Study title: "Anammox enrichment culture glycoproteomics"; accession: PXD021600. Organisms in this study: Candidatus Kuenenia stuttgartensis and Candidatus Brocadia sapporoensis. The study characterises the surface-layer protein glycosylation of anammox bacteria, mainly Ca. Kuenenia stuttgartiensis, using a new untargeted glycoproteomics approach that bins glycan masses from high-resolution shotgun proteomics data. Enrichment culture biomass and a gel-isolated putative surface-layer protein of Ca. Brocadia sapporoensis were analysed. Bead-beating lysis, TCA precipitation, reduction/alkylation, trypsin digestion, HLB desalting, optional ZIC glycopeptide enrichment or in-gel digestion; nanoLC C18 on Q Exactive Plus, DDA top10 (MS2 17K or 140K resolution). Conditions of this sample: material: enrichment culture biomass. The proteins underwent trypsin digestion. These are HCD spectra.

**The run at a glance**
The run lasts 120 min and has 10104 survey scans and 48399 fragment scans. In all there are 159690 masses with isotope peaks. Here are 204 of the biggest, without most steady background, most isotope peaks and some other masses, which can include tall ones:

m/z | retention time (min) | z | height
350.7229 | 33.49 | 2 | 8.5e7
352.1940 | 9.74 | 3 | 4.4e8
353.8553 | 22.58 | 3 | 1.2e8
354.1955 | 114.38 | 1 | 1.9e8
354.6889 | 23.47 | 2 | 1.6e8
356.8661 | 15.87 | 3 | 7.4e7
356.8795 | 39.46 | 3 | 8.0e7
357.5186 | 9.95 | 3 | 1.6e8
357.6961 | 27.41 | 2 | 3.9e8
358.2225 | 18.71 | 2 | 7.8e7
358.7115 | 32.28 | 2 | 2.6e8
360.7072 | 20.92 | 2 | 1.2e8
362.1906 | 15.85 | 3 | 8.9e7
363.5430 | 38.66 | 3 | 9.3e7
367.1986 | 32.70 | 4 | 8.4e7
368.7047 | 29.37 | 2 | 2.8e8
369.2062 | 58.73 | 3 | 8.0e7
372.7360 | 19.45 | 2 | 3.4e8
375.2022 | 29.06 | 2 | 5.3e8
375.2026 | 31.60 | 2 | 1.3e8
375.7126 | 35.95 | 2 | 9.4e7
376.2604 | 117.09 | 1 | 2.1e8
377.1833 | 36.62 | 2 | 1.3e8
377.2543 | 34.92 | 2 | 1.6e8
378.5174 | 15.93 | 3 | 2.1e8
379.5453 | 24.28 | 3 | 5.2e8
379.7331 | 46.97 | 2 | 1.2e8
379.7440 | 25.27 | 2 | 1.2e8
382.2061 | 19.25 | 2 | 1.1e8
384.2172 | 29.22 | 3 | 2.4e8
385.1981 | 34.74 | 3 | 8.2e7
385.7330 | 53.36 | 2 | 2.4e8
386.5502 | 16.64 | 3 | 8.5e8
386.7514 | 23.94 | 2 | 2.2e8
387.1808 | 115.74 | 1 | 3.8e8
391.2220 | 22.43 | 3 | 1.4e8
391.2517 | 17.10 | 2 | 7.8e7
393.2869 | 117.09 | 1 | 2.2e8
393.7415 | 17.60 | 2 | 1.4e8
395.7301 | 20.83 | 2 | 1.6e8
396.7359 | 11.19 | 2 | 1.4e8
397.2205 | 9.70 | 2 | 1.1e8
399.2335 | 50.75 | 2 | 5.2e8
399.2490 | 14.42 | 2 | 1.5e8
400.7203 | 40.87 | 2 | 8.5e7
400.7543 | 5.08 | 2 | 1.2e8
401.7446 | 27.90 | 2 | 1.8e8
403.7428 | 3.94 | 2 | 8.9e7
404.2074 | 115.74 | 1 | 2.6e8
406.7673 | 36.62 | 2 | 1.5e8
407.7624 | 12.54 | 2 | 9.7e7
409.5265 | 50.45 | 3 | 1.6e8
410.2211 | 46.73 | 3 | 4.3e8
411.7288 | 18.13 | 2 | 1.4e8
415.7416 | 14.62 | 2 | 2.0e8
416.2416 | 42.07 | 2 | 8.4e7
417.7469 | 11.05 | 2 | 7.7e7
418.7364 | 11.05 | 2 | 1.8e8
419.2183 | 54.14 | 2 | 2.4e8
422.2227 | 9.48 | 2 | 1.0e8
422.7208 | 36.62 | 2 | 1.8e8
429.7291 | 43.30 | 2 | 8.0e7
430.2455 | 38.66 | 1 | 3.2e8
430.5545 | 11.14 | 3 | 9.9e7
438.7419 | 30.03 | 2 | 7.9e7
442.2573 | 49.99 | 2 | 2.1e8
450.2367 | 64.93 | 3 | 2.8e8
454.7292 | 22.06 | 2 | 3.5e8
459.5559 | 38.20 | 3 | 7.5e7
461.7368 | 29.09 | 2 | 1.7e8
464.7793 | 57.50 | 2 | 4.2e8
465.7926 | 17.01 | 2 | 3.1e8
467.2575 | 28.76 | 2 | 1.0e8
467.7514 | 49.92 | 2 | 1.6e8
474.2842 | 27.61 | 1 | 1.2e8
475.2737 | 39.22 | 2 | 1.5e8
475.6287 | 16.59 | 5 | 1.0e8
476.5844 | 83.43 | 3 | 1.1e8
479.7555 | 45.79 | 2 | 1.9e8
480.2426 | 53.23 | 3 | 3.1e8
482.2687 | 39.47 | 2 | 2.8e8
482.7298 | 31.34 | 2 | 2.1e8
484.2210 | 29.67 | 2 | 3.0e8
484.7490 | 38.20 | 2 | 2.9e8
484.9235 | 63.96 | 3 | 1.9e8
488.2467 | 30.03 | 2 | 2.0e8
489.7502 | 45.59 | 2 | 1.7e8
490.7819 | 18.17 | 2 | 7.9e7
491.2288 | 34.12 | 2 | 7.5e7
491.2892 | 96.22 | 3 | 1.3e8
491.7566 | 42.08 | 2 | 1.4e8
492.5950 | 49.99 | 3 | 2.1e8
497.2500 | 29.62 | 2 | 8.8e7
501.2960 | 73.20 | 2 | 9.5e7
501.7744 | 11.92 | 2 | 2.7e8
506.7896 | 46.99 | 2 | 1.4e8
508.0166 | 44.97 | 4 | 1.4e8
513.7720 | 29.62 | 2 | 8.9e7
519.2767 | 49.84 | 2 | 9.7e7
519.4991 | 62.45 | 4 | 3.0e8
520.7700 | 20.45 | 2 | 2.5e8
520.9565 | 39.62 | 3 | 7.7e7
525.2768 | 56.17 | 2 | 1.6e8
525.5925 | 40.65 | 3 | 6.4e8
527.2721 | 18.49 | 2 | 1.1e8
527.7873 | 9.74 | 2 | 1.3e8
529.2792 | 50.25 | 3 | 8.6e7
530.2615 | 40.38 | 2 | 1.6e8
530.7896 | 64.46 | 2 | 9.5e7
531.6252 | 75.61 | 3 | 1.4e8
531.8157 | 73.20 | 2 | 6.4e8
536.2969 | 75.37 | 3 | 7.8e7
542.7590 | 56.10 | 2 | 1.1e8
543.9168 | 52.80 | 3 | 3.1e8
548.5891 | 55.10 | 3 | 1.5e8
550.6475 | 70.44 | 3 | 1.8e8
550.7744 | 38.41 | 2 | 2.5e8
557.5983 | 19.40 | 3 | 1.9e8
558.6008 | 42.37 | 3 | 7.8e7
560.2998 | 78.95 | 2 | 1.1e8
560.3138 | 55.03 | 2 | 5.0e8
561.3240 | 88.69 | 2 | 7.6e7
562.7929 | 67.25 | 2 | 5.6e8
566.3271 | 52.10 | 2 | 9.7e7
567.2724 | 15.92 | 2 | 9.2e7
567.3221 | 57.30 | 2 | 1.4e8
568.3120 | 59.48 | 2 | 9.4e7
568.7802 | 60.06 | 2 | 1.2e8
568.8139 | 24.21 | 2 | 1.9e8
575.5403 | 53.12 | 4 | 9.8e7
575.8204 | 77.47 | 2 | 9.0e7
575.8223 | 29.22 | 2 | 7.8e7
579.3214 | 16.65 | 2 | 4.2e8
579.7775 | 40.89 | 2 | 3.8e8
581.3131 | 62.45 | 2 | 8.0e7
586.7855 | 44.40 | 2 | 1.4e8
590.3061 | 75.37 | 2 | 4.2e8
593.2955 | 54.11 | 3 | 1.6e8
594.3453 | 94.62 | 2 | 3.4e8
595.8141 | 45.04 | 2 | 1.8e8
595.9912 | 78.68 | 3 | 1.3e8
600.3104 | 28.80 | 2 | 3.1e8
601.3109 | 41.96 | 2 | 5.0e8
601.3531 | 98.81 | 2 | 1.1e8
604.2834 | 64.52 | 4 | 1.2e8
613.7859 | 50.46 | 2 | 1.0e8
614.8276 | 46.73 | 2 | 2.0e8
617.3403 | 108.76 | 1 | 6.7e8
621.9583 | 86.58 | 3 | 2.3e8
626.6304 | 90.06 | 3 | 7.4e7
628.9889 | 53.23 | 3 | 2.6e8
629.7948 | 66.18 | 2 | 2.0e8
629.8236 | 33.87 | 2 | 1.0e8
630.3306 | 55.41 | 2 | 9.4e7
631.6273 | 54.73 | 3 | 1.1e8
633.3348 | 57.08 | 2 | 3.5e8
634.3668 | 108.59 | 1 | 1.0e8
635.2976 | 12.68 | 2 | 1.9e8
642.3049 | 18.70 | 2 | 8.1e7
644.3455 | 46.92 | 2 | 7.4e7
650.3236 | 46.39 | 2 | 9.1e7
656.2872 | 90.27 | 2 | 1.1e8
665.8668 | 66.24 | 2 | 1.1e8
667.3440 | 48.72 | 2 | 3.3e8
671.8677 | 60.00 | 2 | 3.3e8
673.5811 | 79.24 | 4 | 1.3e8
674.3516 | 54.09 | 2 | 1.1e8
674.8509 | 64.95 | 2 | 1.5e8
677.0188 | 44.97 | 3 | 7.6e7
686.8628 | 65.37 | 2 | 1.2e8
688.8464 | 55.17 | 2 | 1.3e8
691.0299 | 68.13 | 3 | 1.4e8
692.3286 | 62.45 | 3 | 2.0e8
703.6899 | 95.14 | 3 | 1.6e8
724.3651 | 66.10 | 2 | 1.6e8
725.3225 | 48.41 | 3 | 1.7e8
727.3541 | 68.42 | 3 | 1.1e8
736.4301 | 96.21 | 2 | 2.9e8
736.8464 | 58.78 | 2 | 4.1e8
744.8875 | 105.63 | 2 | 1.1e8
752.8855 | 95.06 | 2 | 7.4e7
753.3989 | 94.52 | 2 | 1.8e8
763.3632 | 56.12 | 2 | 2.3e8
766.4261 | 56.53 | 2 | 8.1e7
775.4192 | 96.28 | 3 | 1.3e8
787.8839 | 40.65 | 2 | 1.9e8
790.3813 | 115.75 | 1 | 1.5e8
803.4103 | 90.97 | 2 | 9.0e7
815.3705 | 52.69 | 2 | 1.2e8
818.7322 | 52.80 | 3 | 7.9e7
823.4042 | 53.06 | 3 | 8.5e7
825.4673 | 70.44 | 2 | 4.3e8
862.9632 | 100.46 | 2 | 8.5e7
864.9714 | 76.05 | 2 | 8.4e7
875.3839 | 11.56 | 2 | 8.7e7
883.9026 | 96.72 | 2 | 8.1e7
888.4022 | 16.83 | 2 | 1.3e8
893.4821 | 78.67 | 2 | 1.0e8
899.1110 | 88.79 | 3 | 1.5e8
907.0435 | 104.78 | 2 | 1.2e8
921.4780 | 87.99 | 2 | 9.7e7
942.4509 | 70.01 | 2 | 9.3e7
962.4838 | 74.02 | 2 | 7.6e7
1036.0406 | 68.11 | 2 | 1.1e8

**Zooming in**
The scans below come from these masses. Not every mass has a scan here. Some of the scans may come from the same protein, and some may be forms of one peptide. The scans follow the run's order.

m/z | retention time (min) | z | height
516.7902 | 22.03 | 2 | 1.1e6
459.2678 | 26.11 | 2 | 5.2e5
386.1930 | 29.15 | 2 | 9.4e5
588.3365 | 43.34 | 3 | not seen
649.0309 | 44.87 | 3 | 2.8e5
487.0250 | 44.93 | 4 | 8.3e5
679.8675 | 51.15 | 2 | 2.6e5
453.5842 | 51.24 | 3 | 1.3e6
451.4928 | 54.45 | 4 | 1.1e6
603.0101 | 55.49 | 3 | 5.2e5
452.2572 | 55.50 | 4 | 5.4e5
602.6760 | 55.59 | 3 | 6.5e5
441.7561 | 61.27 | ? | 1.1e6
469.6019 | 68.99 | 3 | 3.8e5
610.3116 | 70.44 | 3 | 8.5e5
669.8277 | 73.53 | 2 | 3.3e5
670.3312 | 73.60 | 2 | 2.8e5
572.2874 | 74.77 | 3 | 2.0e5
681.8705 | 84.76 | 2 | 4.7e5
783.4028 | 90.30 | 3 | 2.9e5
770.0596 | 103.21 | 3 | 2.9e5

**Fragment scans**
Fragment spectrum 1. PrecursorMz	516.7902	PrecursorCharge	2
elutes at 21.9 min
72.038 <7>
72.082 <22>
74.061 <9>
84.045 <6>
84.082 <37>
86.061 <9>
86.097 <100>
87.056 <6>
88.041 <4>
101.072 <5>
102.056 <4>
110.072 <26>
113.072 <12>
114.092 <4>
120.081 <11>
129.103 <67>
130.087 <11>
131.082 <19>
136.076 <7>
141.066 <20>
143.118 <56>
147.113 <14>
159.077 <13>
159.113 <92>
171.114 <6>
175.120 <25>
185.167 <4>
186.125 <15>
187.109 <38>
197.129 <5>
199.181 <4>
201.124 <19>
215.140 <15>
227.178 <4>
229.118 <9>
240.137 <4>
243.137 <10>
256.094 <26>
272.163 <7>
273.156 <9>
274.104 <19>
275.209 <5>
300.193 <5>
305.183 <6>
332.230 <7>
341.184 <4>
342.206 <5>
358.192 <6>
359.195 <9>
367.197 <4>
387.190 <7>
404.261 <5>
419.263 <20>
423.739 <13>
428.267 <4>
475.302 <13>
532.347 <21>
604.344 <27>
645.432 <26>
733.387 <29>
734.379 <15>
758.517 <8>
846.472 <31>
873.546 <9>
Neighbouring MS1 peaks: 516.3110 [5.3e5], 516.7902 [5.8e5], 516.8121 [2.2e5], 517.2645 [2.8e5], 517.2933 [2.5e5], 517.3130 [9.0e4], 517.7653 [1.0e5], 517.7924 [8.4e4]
Interpreted peaks:
- y1 +R, 175.120
- y3 +TK, 404.261
- y4 +A, 475.302
- y5 +E, 604.344
- y6 +E, 733.387
- y6²⁺, 367.197
- y7 +L, 846.472
- y7²⁺, 423.739
- b2 +SV, 187.109
- b3 +L, 300.193
- y6-H2O²⁺, 358.192
- a2, 159.113
- int VLE, 342.206
- imm V, 72.082
- imm T, 74.061
- imm E-H2O, 84.045
- imm K-NH3, 84.082
- imm L/I, 86.097
- imm E, 102.056
Call: SVLEEATKR, confident
Apparently also in the isolation window: GTDILLSGKK/2 at m/z 516.31, with y1 147.113, b2 159.077, b3 274.104, y2 275.209, y3 332.230, b4 387.190, y4 419.263, y5 532.347, y6 645.432, y7 758.517, y8 873.546

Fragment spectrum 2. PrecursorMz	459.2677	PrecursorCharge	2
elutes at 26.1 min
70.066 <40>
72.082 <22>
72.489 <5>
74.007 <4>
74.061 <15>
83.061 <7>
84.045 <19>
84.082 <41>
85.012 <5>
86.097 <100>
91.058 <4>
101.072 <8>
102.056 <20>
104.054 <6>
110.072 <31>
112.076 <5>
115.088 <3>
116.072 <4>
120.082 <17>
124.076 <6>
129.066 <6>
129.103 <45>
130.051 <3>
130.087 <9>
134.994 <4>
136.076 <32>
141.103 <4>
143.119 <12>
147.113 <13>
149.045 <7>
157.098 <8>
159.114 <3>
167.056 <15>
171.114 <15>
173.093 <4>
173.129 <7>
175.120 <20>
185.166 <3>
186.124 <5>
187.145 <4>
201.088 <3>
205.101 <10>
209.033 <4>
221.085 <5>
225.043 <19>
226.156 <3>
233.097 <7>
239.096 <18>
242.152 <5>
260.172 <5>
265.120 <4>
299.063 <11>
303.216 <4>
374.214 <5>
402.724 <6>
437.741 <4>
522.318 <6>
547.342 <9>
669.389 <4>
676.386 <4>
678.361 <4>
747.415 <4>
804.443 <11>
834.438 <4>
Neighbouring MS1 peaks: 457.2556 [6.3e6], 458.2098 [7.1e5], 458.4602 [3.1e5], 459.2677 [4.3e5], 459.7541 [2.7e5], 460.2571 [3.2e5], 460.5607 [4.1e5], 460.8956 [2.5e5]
Interpreted peaks:
- y1 +R, 175.120
- y2 +K, 303.216
- y4 +ML, 547.342
- y5 +E, 676.386
- y6 +A, 747.415
- y6²⁺, 374.214
- y7 +G, 804.443
- y7²⁺, 402.724
- b2 +LG, 171.114
- b3 +A, 242.152
- a2, 143.119
- imm E-H2O, 84.045
- imm K-NH3, 84.082
- imm L/I, 86.097
- imm E, 102.056
- imm M, 104.054
Call: LGAEMLKR, confident

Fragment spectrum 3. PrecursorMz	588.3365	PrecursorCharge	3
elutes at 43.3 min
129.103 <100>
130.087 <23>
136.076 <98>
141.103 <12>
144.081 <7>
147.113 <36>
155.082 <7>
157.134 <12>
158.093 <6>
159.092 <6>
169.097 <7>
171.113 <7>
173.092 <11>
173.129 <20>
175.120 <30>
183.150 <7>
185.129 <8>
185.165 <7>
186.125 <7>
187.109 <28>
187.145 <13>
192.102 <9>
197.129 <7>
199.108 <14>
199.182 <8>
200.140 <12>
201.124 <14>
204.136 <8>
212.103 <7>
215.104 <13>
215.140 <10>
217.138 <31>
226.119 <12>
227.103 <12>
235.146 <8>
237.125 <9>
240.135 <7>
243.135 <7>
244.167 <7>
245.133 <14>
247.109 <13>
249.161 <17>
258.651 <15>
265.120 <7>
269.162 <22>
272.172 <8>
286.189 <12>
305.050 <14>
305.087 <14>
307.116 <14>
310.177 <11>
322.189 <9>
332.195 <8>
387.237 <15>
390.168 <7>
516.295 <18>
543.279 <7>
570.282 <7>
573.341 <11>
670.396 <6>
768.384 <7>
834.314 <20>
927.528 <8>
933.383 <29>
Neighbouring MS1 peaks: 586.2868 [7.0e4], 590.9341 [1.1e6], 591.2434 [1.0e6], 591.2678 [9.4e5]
Interpreted peaks:
- y1 +K, 147.113
- y2 +G, 204.136
- y4 +GA, 332.195
- y6 +LQ, 573.341
- b2 +AT, 173.092
- b6, 670.396
- b8 +EK, 927.528
- y1-H2O, 129.103
- y1-NH3, 130.087
- y2-H2O, 186.125
- y2-NH3, 187.109
- b2-H2O, 155.082
- imm Y, 136.076
Call: ATIIRDEKYVLQGAGK picked at isotope +1, fairly confident

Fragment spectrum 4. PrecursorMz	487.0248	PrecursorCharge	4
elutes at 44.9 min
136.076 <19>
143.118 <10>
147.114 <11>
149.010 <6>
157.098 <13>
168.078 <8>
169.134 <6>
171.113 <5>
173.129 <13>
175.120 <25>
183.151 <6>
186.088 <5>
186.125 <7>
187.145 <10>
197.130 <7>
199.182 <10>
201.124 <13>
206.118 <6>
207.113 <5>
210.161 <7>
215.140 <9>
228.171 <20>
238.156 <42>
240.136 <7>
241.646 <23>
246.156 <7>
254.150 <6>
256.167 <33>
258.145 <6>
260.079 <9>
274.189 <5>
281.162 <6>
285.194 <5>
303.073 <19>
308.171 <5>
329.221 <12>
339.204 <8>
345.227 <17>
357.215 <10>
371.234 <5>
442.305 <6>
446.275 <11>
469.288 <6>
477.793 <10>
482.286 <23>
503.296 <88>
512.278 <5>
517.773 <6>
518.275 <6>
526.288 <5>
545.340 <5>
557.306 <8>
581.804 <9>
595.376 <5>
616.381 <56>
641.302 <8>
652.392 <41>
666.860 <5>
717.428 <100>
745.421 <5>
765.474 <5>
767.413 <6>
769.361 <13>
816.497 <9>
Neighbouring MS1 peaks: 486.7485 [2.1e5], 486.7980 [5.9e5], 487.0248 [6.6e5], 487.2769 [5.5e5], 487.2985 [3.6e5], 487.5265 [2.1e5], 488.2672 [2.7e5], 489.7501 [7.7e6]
Interpreted peaks:
- y1 +R, 175.120
- y2 +V, 274.189
- y3 +A, 345.227
- y4 +H, 482.286
- y4²⁺, 241.646
- y5 +I, 595.376
- y6 +G, 652.392
- y7 +I, 765.474
- y14²⁺, 767.413
- b2 +QG, 186.088
- b2-H2O, 168.078
- b3-H2O, 281.162
- b10-H2O²⁺, 517.773
- b11-H2O²⁺, 581.804
- b13-H2O²⁺, 666.860
- int GIH, 308.171
- b10-H2O²⁺ isotope, 518.275
Call: QGIIGERPSNQIGIHAVR, confident

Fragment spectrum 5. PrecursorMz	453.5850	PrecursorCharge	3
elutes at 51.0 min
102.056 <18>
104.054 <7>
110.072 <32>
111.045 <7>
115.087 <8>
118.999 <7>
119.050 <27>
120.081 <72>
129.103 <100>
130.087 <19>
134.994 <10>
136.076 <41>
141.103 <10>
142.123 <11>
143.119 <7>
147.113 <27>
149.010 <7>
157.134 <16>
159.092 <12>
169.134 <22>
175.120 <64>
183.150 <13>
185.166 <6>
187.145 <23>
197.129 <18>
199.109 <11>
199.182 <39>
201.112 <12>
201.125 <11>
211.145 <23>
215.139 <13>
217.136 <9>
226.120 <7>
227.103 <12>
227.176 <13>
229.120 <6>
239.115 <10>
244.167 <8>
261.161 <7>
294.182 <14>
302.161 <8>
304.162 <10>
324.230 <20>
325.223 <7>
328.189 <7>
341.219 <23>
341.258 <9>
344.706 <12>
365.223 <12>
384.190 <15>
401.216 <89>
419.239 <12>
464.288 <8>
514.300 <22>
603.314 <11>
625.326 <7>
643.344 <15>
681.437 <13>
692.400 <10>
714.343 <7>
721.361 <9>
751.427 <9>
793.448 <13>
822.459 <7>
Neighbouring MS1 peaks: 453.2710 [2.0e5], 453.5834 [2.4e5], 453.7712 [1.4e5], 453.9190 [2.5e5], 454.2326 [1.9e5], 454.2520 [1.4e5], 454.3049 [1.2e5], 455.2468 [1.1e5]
Interpreted peaks:
- y1 +R, 175.120
- y2 +E, 304.162
- y3 +P, 401.216
- y3²⁺, 201.112
- y4 +I, 514.300
- y5 +E, 643.344
- b2 +PV, 197.129
- b3 +K, 325.223
- b5 +YD, 603.314
- b5²⁺, 302.161
- y3-NH3, 384.190
- a2, 169.134
- imm E, 102.056
- imm Y, 136.076
Call: PVKYDIEIPER, confident

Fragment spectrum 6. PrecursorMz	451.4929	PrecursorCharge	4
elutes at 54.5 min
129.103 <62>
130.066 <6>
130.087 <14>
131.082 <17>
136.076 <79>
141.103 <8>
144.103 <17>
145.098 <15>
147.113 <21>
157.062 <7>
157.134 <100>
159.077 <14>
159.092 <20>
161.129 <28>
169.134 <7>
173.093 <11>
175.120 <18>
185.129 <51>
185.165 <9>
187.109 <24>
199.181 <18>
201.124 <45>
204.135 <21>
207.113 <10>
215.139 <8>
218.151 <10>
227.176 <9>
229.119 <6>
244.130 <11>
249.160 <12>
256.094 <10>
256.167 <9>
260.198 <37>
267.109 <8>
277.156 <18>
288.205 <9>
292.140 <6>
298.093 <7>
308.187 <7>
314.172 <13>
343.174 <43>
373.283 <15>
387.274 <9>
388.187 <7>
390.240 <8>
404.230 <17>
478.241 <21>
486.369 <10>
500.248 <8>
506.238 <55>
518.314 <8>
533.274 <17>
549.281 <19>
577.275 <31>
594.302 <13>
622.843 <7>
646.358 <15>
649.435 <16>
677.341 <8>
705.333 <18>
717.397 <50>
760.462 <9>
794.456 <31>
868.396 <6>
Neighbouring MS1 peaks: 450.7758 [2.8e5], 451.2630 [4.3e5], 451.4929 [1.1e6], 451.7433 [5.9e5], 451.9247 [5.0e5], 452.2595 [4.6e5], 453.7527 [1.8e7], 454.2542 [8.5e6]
Interpreted peaks:
- y1 +K, 147.113
- y2 +G, 204.135
- y8, 794.456
- y12²⁺, 622.843
- b2 +AS, 159.077
- y1-H2O, 129.103
- y1-NH3, 130.087
- y2-NH3, 187.109
- b3-H2O, 256.094
- a2, 131.082
Call: ASDLTAALEHPGHVSIGK, fairly confident

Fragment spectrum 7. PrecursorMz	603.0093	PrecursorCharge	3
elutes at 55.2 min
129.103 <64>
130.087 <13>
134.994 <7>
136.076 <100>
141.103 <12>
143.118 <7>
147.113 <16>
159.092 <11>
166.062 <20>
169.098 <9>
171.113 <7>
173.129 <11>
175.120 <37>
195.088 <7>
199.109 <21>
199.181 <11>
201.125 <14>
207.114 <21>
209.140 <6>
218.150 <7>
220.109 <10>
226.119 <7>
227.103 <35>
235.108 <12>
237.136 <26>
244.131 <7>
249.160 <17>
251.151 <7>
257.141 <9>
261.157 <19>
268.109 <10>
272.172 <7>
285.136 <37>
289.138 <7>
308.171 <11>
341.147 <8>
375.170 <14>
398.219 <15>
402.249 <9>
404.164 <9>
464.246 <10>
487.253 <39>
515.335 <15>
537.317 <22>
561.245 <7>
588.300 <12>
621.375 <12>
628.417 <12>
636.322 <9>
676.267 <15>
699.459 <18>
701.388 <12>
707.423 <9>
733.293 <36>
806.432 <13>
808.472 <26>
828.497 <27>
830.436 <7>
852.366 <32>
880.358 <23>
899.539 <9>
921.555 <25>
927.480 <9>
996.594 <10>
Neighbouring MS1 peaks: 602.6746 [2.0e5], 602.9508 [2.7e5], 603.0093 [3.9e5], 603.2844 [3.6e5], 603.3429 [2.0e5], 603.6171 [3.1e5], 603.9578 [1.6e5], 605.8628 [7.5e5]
Interpreted peaks:
- y1 +R, 175.120
- y3 +LN, 402.249
- y4 +L, 515.335
- y5 +L, 628.417
- y6 +A, 699.459
- y7 +E, 828.497
- y8 +A, 899.539
- y9 +P, 996.594
- b2 +VH, 237.136
- b3 +A, 308.171
- a2, 209.140
- int PYN, 375.170
- imm Y, 136.076
Call: VHAKPYNPAEALLLNR picked at isotope +1, confident

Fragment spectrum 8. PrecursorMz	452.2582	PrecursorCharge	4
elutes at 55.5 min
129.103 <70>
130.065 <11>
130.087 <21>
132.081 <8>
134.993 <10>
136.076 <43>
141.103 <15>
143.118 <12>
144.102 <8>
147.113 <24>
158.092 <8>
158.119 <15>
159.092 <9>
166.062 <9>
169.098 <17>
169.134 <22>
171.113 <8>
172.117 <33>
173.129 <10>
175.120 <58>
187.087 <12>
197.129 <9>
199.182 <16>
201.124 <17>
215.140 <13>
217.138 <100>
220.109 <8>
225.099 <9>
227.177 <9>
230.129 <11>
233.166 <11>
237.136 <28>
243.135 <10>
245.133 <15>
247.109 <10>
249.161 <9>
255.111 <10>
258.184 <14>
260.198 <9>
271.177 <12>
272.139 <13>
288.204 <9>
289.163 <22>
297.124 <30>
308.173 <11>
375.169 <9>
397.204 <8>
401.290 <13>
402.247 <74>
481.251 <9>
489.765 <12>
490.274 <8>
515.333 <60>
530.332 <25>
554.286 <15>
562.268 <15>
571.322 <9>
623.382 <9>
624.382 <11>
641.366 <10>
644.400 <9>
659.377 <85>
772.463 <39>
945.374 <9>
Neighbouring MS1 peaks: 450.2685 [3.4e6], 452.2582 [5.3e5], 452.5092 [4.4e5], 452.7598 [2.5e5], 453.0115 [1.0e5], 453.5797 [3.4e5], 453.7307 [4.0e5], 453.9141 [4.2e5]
Interpreted peaks:
- y1 +R, 175.120
- y2 +N, 289.163
- y3 +L, 402.247
- y4 +L, 515.333
- b2 +VH, 237.136
- b3 +A, 308.173
- b9²⁺, 489.765
- b10²⁺ +E, 554.286
- y1-NH3, 158.092
- y2-NH3, 272.139
- b7-NH3²⁺, 397.204
- b9-NH3²⁺, 481.251
- int PYN, 375.169
- imm Y, 136.076
Call: VHAKPYNPAEALLLNR, confident

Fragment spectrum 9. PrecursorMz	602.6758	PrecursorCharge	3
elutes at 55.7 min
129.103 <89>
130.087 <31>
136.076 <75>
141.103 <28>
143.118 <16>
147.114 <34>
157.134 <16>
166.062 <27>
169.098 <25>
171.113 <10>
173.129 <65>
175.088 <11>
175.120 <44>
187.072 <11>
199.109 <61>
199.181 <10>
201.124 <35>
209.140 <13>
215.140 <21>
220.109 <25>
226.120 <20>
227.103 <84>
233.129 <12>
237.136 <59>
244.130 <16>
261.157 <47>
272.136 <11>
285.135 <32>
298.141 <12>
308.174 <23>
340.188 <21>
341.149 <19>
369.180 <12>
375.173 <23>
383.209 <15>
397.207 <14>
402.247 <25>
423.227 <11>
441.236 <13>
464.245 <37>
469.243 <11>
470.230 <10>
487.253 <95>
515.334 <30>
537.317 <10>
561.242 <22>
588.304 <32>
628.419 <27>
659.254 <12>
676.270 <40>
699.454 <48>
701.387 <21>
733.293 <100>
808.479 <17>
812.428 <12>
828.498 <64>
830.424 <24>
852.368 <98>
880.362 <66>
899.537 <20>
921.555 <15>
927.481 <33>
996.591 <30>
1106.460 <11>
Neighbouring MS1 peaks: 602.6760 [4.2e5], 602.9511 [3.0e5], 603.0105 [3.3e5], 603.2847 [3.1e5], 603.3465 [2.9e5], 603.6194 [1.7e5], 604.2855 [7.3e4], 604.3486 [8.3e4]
The same neutral mass as scan 8, at another charge and at about the same time. Recurring here: that scan's b2, b3, y1, y3 and y4.
Interpreted peaks:
- y1 +R, 175.120
- y3 +LN, 402.247
- y4 +L, 515.334
- y5 +L, 628.419
- y6 +A, 699.454
- y7 +E, 828.498
- y8 +A, 899.537
- y9 +P, 996.591
- b2 +VH, 237.136
- b3 +A, 308.174
- y2-NH3, 272.136
- b6-NH3²⁺, 340.188
- b7-NH3²⁺, 397.207
- a2, 209.140
- int PAE, 298.141
- int PAEA, 369.180
- imm Y, 136.076
Call: VHAKPYNPAEALLLNR, confident

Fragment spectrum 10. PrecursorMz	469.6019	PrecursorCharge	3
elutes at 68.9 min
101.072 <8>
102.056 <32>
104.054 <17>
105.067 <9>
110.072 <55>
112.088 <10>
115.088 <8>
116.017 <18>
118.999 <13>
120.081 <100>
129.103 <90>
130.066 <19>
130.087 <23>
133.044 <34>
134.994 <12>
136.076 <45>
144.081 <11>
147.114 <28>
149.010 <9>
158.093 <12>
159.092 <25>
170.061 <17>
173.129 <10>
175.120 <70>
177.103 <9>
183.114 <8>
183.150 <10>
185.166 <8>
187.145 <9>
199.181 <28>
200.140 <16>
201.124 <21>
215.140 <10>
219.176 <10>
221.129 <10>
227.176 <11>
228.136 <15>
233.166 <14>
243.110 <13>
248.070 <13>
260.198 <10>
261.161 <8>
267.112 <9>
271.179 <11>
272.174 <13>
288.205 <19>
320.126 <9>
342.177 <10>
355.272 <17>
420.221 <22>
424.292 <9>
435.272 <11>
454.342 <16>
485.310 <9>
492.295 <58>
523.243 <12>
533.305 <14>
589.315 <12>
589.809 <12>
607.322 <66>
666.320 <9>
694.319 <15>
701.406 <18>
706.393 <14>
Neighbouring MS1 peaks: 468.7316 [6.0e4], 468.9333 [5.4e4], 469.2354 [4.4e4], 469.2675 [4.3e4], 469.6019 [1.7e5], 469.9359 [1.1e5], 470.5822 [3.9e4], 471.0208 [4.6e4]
Interpreted peaks:
- y1 +R, 175.120
- y2 +L, 288.205
- y3 +F, 435.272
- y4 +G, 492.295
- y5 +D, 607.322
- y6 +V, 706.393
- b3 +KLI, 355.272
- b4 +V, 454.342
- b6 +SC(+57.02), 701.406
- y1-NH3, 158.093
- y2-NH3, 271.179
- y5-H2O, 589.315
- int DGF, 320.126
- imm R-NH3, 112.088
- imm F, 120.081
- imm C(cam), 133.044
Call: KLIVSC(+57.02)VDGFLR, confident

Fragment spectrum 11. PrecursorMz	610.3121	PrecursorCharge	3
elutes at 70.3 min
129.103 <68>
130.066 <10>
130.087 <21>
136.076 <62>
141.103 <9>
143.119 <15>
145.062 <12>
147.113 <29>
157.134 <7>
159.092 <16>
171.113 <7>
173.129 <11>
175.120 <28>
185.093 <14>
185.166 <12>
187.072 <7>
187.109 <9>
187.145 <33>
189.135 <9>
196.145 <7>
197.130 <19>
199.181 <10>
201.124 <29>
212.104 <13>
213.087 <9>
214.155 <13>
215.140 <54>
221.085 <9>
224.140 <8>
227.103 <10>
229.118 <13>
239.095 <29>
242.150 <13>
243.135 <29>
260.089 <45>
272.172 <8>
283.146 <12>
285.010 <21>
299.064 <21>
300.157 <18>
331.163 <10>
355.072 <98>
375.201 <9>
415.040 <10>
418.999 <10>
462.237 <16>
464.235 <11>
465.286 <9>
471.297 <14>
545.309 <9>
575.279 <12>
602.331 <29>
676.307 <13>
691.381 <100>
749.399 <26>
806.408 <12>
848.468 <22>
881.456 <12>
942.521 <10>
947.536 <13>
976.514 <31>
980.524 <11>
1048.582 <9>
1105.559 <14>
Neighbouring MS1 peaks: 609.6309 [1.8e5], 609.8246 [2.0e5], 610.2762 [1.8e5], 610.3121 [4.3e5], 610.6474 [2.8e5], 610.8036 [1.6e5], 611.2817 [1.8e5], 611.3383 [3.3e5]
Interpreted peaks:
- y1 +R, 175.120
- y3 +GE(+14.02), 375.201
- y5 +GL, 545.309
- y6 +G, 602.331
- y7 +F, 749.399
- y8 +V, 848.468
- y9 +V, 947.536
- y10 +T, 1048.582
- b2 +SG, 145.062
- b3 +D, 260.089
Call: SGDVIGDHTVVFGGLGE(+14.02)R, leaning; alternatively SGDVIGDHTVVFGGLGER(+14.02), doubtful

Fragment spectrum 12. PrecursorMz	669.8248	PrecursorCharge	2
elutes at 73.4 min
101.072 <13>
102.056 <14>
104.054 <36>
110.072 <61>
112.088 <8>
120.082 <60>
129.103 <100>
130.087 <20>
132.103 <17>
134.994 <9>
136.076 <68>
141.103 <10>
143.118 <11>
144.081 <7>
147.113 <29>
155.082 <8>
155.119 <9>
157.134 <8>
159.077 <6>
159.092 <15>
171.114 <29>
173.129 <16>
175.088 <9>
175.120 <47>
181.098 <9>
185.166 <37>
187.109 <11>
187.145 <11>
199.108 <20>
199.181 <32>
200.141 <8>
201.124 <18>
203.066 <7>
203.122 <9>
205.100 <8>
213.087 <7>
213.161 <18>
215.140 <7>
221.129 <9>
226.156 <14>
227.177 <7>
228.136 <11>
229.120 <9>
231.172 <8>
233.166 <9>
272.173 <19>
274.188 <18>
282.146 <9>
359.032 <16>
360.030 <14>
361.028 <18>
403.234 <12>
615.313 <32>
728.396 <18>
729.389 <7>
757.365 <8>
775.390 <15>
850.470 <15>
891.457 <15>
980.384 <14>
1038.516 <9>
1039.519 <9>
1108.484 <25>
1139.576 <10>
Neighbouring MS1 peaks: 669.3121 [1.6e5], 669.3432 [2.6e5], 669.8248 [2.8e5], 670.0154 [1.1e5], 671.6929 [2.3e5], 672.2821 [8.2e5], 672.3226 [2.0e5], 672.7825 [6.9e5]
Interpreted peaks:
- y1 +L, 132.103
- y2 +V, 231.172
- b2 +KP, 226.156
- b7, 775.390
- b10 +MSD, 1108.484
- y2-H2O, 213.161
- imm M, 104.054
- imm Y, 136.076
Call: KPPGMYTMSDVL, fairly confident
Apparently also in the isolation window: TPTFYIPDEVR/2 at m/z 669.34, with y1 175.120, b2 199.108, y2 274.188, y3 403.234, y5 615.313, y6 728.396, y7 891.457, y9 1139.576

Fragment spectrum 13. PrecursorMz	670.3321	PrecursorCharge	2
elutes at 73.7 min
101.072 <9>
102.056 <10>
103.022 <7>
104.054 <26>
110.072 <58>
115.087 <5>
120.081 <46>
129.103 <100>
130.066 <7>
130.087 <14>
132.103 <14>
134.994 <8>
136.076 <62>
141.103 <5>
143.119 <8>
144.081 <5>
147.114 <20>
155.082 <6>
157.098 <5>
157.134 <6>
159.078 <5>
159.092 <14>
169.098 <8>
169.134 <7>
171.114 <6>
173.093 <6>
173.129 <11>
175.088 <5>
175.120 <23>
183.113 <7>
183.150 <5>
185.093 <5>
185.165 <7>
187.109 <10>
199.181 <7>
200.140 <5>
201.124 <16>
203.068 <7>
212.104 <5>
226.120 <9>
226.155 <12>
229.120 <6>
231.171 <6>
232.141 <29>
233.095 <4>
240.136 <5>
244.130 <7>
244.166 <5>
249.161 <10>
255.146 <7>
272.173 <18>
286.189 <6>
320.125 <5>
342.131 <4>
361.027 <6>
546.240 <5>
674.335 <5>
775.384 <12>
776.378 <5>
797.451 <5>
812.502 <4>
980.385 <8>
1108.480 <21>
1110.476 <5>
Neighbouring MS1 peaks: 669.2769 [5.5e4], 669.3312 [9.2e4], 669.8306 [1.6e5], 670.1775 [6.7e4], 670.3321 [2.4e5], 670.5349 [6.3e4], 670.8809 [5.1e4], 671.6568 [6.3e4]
Interpreted peaks:
- y1 +L, 132.103
- y2 +V, 231.171
- b2 +KP, 226.155
- b6, 674.335
- b7 +T, 775.384
- b10 +MSD, 1108.480
- b10-NH3²⁺, 546.240
- imm M, 104.054
- imm Y, 136.076
Call: KPPGMYTMSDVL picked at isotope +1, leaning

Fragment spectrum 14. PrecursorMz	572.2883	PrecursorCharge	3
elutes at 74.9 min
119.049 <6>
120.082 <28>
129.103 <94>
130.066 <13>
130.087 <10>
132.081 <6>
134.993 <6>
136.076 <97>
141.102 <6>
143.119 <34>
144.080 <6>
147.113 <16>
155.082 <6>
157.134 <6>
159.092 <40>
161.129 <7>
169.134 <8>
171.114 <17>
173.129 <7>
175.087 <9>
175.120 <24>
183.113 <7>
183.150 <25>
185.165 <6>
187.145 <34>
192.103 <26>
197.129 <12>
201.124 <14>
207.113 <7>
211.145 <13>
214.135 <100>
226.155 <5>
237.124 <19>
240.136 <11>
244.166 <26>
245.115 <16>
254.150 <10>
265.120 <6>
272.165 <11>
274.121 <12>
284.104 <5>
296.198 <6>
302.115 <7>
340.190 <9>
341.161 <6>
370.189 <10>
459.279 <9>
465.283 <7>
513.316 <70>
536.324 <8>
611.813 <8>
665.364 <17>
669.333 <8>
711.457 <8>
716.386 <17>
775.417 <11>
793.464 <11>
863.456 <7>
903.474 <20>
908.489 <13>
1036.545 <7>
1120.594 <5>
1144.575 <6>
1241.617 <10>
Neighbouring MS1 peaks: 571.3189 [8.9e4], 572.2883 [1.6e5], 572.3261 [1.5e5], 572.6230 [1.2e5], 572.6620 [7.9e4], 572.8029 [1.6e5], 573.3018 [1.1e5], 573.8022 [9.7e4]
Interpreted peaks:
- y1 +R, 175.120
- y5, 665.364
- y6 +K, 793.464
- y7 +D, 908.489
- y8 +Q, 1036.545
- y9²⁺ +W, 611.813
- y10²⁺ +D, 669.333
- b2 +YT, 265.120
- a2, 237.124
- imm Y, 136.076
- imm W, 159.092
Call: YTIDWQDKAE(+14.02)YIR, tentative; alternatively YTIDWQDKAEYIR(+14.02), doubtful

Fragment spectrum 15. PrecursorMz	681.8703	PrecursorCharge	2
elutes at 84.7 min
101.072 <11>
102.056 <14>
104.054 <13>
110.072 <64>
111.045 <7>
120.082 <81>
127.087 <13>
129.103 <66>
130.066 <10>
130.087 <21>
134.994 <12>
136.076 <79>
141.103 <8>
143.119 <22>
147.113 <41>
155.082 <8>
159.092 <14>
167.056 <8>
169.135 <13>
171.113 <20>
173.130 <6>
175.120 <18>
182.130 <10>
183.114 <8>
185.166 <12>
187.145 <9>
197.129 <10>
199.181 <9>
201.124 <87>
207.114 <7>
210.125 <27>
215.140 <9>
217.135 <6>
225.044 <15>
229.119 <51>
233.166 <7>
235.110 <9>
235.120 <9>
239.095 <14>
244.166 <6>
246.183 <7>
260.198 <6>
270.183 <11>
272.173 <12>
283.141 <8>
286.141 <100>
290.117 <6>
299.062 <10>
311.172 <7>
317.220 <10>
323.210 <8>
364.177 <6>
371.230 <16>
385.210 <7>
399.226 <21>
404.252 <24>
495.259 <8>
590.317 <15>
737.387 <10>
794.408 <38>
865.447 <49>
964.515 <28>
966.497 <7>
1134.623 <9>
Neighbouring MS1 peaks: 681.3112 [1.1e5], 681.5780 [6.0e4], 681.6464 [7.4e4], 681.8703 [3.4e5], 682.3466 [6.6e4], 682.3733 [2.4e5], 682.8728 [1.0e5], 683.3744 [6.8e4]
Interpreted peaks:
- y1 +K, 147.113
- y2 +L, 260.198
- y3 +G, 317.220
- y4 +S, 404.252
- y6 +GE, 590.317
- y7 +F, 737.387
- y8 +G, 794.408
- y9 +A, 865.447
- y10 +V, 964.515
- y12 +GL, 1134.623
- b2 +DI, 229.119
- b3 +G, 286.141
- b4 +L, 399.226
- y1-H2O, 129.103
- y1-NH3, 130.087
- a2, 201.124
- a4, 371.230
- int IG-CO, 143.119
- int IG, 171.113
- int GLV, 270.183
- imm E, 102.056
- imm F, 120.082
Call: DIGLVAGFGESGLK, confident

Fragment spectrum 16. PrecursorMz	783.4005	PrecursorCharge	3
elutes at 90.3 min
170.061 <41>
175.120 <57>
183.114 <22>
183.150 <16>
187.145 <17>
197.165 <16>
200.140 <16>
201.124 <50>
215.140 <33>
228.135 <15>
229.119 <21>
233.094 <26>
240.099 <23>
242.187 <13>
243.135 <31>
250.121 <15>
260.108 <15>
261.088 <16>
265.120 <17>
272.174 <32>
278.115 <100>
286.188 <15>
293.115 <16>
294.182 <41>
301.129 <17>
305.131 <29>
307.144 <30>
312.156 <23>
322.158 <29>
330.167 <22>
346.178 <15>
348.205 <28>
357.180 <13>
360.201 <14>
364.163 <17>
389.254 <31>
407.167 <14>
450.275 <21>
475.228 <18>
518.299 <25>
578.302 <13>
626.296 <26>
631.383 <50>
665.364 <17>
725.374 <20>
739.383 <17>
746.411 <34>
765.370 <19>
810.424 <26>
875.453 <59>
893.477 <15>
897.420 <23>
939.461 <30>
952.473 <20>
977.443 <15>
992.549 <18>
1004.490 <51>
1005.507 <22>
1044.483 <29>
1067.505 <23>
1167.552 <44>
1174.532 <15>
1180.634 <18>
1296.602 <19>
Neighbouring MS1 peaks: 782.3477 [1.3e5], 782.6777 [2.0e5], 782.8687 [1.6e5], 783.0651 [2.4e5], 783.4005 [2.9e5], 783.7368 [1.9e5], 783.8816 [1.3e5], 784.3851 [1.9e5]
Interpreted peaks:
- y1 +R, 175.120
- y3 +TI, 389.254
- y4 +E, 518.299
- y5 +L, 631.383
- y6 +D, 746.411
- y7 +E, 875.453
- y8 +E, 1004.490
- y9 +Y, 1167.552
- y10 +E, 1296.602
- b2 +KI, 242.187
- b10, 1180.634
- y17-H2O²⁺, 1044.483
- b5-H2O²⁺, 286.188
- int PLH, 348.205
- int PLHYD, 626.296
- int PLHYDL, 739.383
Call: KIPLHYDLAEYEEDLETIR picked at isotope +1, confident

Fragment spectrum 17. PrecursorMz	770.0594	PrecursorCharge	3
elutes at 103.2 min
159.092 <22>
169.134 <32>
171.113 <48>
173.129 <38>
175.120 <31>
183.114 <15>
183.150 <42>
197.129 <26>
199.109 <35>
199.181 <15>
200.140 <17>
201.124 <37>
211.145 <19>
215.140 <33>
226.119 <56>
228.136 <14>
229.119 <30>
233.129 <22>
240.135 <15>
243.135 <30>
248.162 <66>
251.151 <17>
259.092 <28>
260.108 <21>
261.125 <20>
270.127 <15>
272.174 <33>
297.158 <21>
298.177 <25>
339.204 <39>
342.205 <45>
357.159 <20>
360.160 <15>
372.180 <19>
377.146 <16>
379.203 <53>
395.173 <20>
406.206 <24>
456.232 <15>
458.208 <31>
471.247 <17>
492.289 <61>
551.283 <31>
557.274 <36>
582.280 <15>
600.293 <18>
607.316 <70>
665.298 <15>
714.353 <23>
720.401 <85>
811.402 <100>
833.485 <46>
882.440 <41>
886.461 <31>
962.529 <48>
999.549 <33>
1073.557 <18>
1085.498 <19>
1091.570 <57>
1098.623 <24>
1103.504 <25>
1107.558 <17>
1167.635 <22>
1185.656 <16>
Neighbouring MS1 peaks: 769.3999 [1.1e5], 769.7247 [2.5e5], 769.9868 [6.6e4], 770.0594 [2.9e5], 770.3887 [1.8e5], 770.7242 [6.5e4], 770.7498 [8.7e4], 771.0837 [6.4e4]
Interpreted peaks: -
Call: unknown

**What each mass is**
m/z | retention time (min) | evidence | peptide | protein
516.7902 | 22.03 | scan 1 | SVLEEATKR | fmt
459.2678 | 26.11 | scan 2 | LGAEMLKR | fmt
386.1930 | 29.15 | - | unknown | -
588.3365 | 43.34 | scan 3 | ATIIRDEKYVLQGAGK picked at isotope +1 | fmt
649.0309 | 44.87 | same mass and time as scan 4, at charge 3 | QGIIGERPSNQIGIHAVR | dapB
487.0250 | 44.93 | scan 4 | QGIIGERPSNQIGIHAVR | dapB
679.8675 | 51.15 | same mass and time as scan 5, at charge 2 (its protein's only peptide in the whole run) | PVKYDIEIPER | Uncharacterized protein (Q1PVU2) (rests on one peptide)
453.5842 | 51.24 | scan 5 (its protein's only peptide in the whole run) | PVKYDIEIPER | Uncharacterized protein (Q1PVU2) (rests on one peptide)
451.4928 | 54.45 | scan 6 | ASDLTAALEHPGHVSIGK | dapB
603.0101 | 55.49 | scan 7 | VHAKPYNPAEALLLNR picked at isotope +1 | fmt
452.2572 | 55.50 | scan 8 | VHAKPYNPAEALLLNR | fmt
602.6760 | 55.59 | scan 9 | VHAKPYNPAEALLLNR | fmt
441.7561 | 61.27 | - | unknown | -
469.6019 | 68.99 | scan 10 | KLIVSC(+57.02)VDGFLR | fmt
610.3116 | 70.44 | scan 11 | SGDVIGDHTVVFGGLGE(+14.02)R (site uncertain) | dapB
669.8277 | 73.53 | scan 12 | KPPGMYTMSDVL | dapB
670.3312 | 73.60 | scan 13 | KPPGMYTMSDVL picked at isotope +1 (uncertain) | dapB, if the peptide is right
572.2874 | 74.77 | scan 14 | YTIDWQDKAE(+14.02)YIR (uncertain) | fmt, if the peptide is right
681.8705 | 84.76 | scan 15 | DIGLVAGFGESGLK | dapB
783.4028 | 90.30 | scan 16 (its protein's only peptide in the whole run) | KIPLHYDLAEYEEDLETIR picked at isotope +1 | Uncharacterized protein (Q1PVU2) (rests on one peptide)
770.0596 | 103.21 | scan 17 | unknown | -

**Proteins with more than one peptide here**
- Scans 1, 2, 3, 7, 8, 9 and 10: 5 peptides of Similar to methionyl-tRNA formyltransferase (fmt, Q1PVV8, Kuenenia stuttgartiensis). These scans cover residues 48-56, 171-178, 224-239, 246-261 and 270-281 of its 307 residues. Scan 14 may belong here too.
- Scans 4, 6, 11, 12 and 15: 5 peptides of 4-hydroxy-tetrahydrodipicolinate reductase (dapB, A0A2C9CHD9, Kuenenia stuttgartiensis). These scans cover residues 45-76, 207-242 and 269-280 of its 280 residues. Scan 13 may belong here too.
- Scans 5 and 16: 2 peptides of Uncharacterized protein (kustc0603, Q1PVU2, Kuenenia stuttgartiensis). These scans cover residues 17-27 and 81-99 of its 102 residues.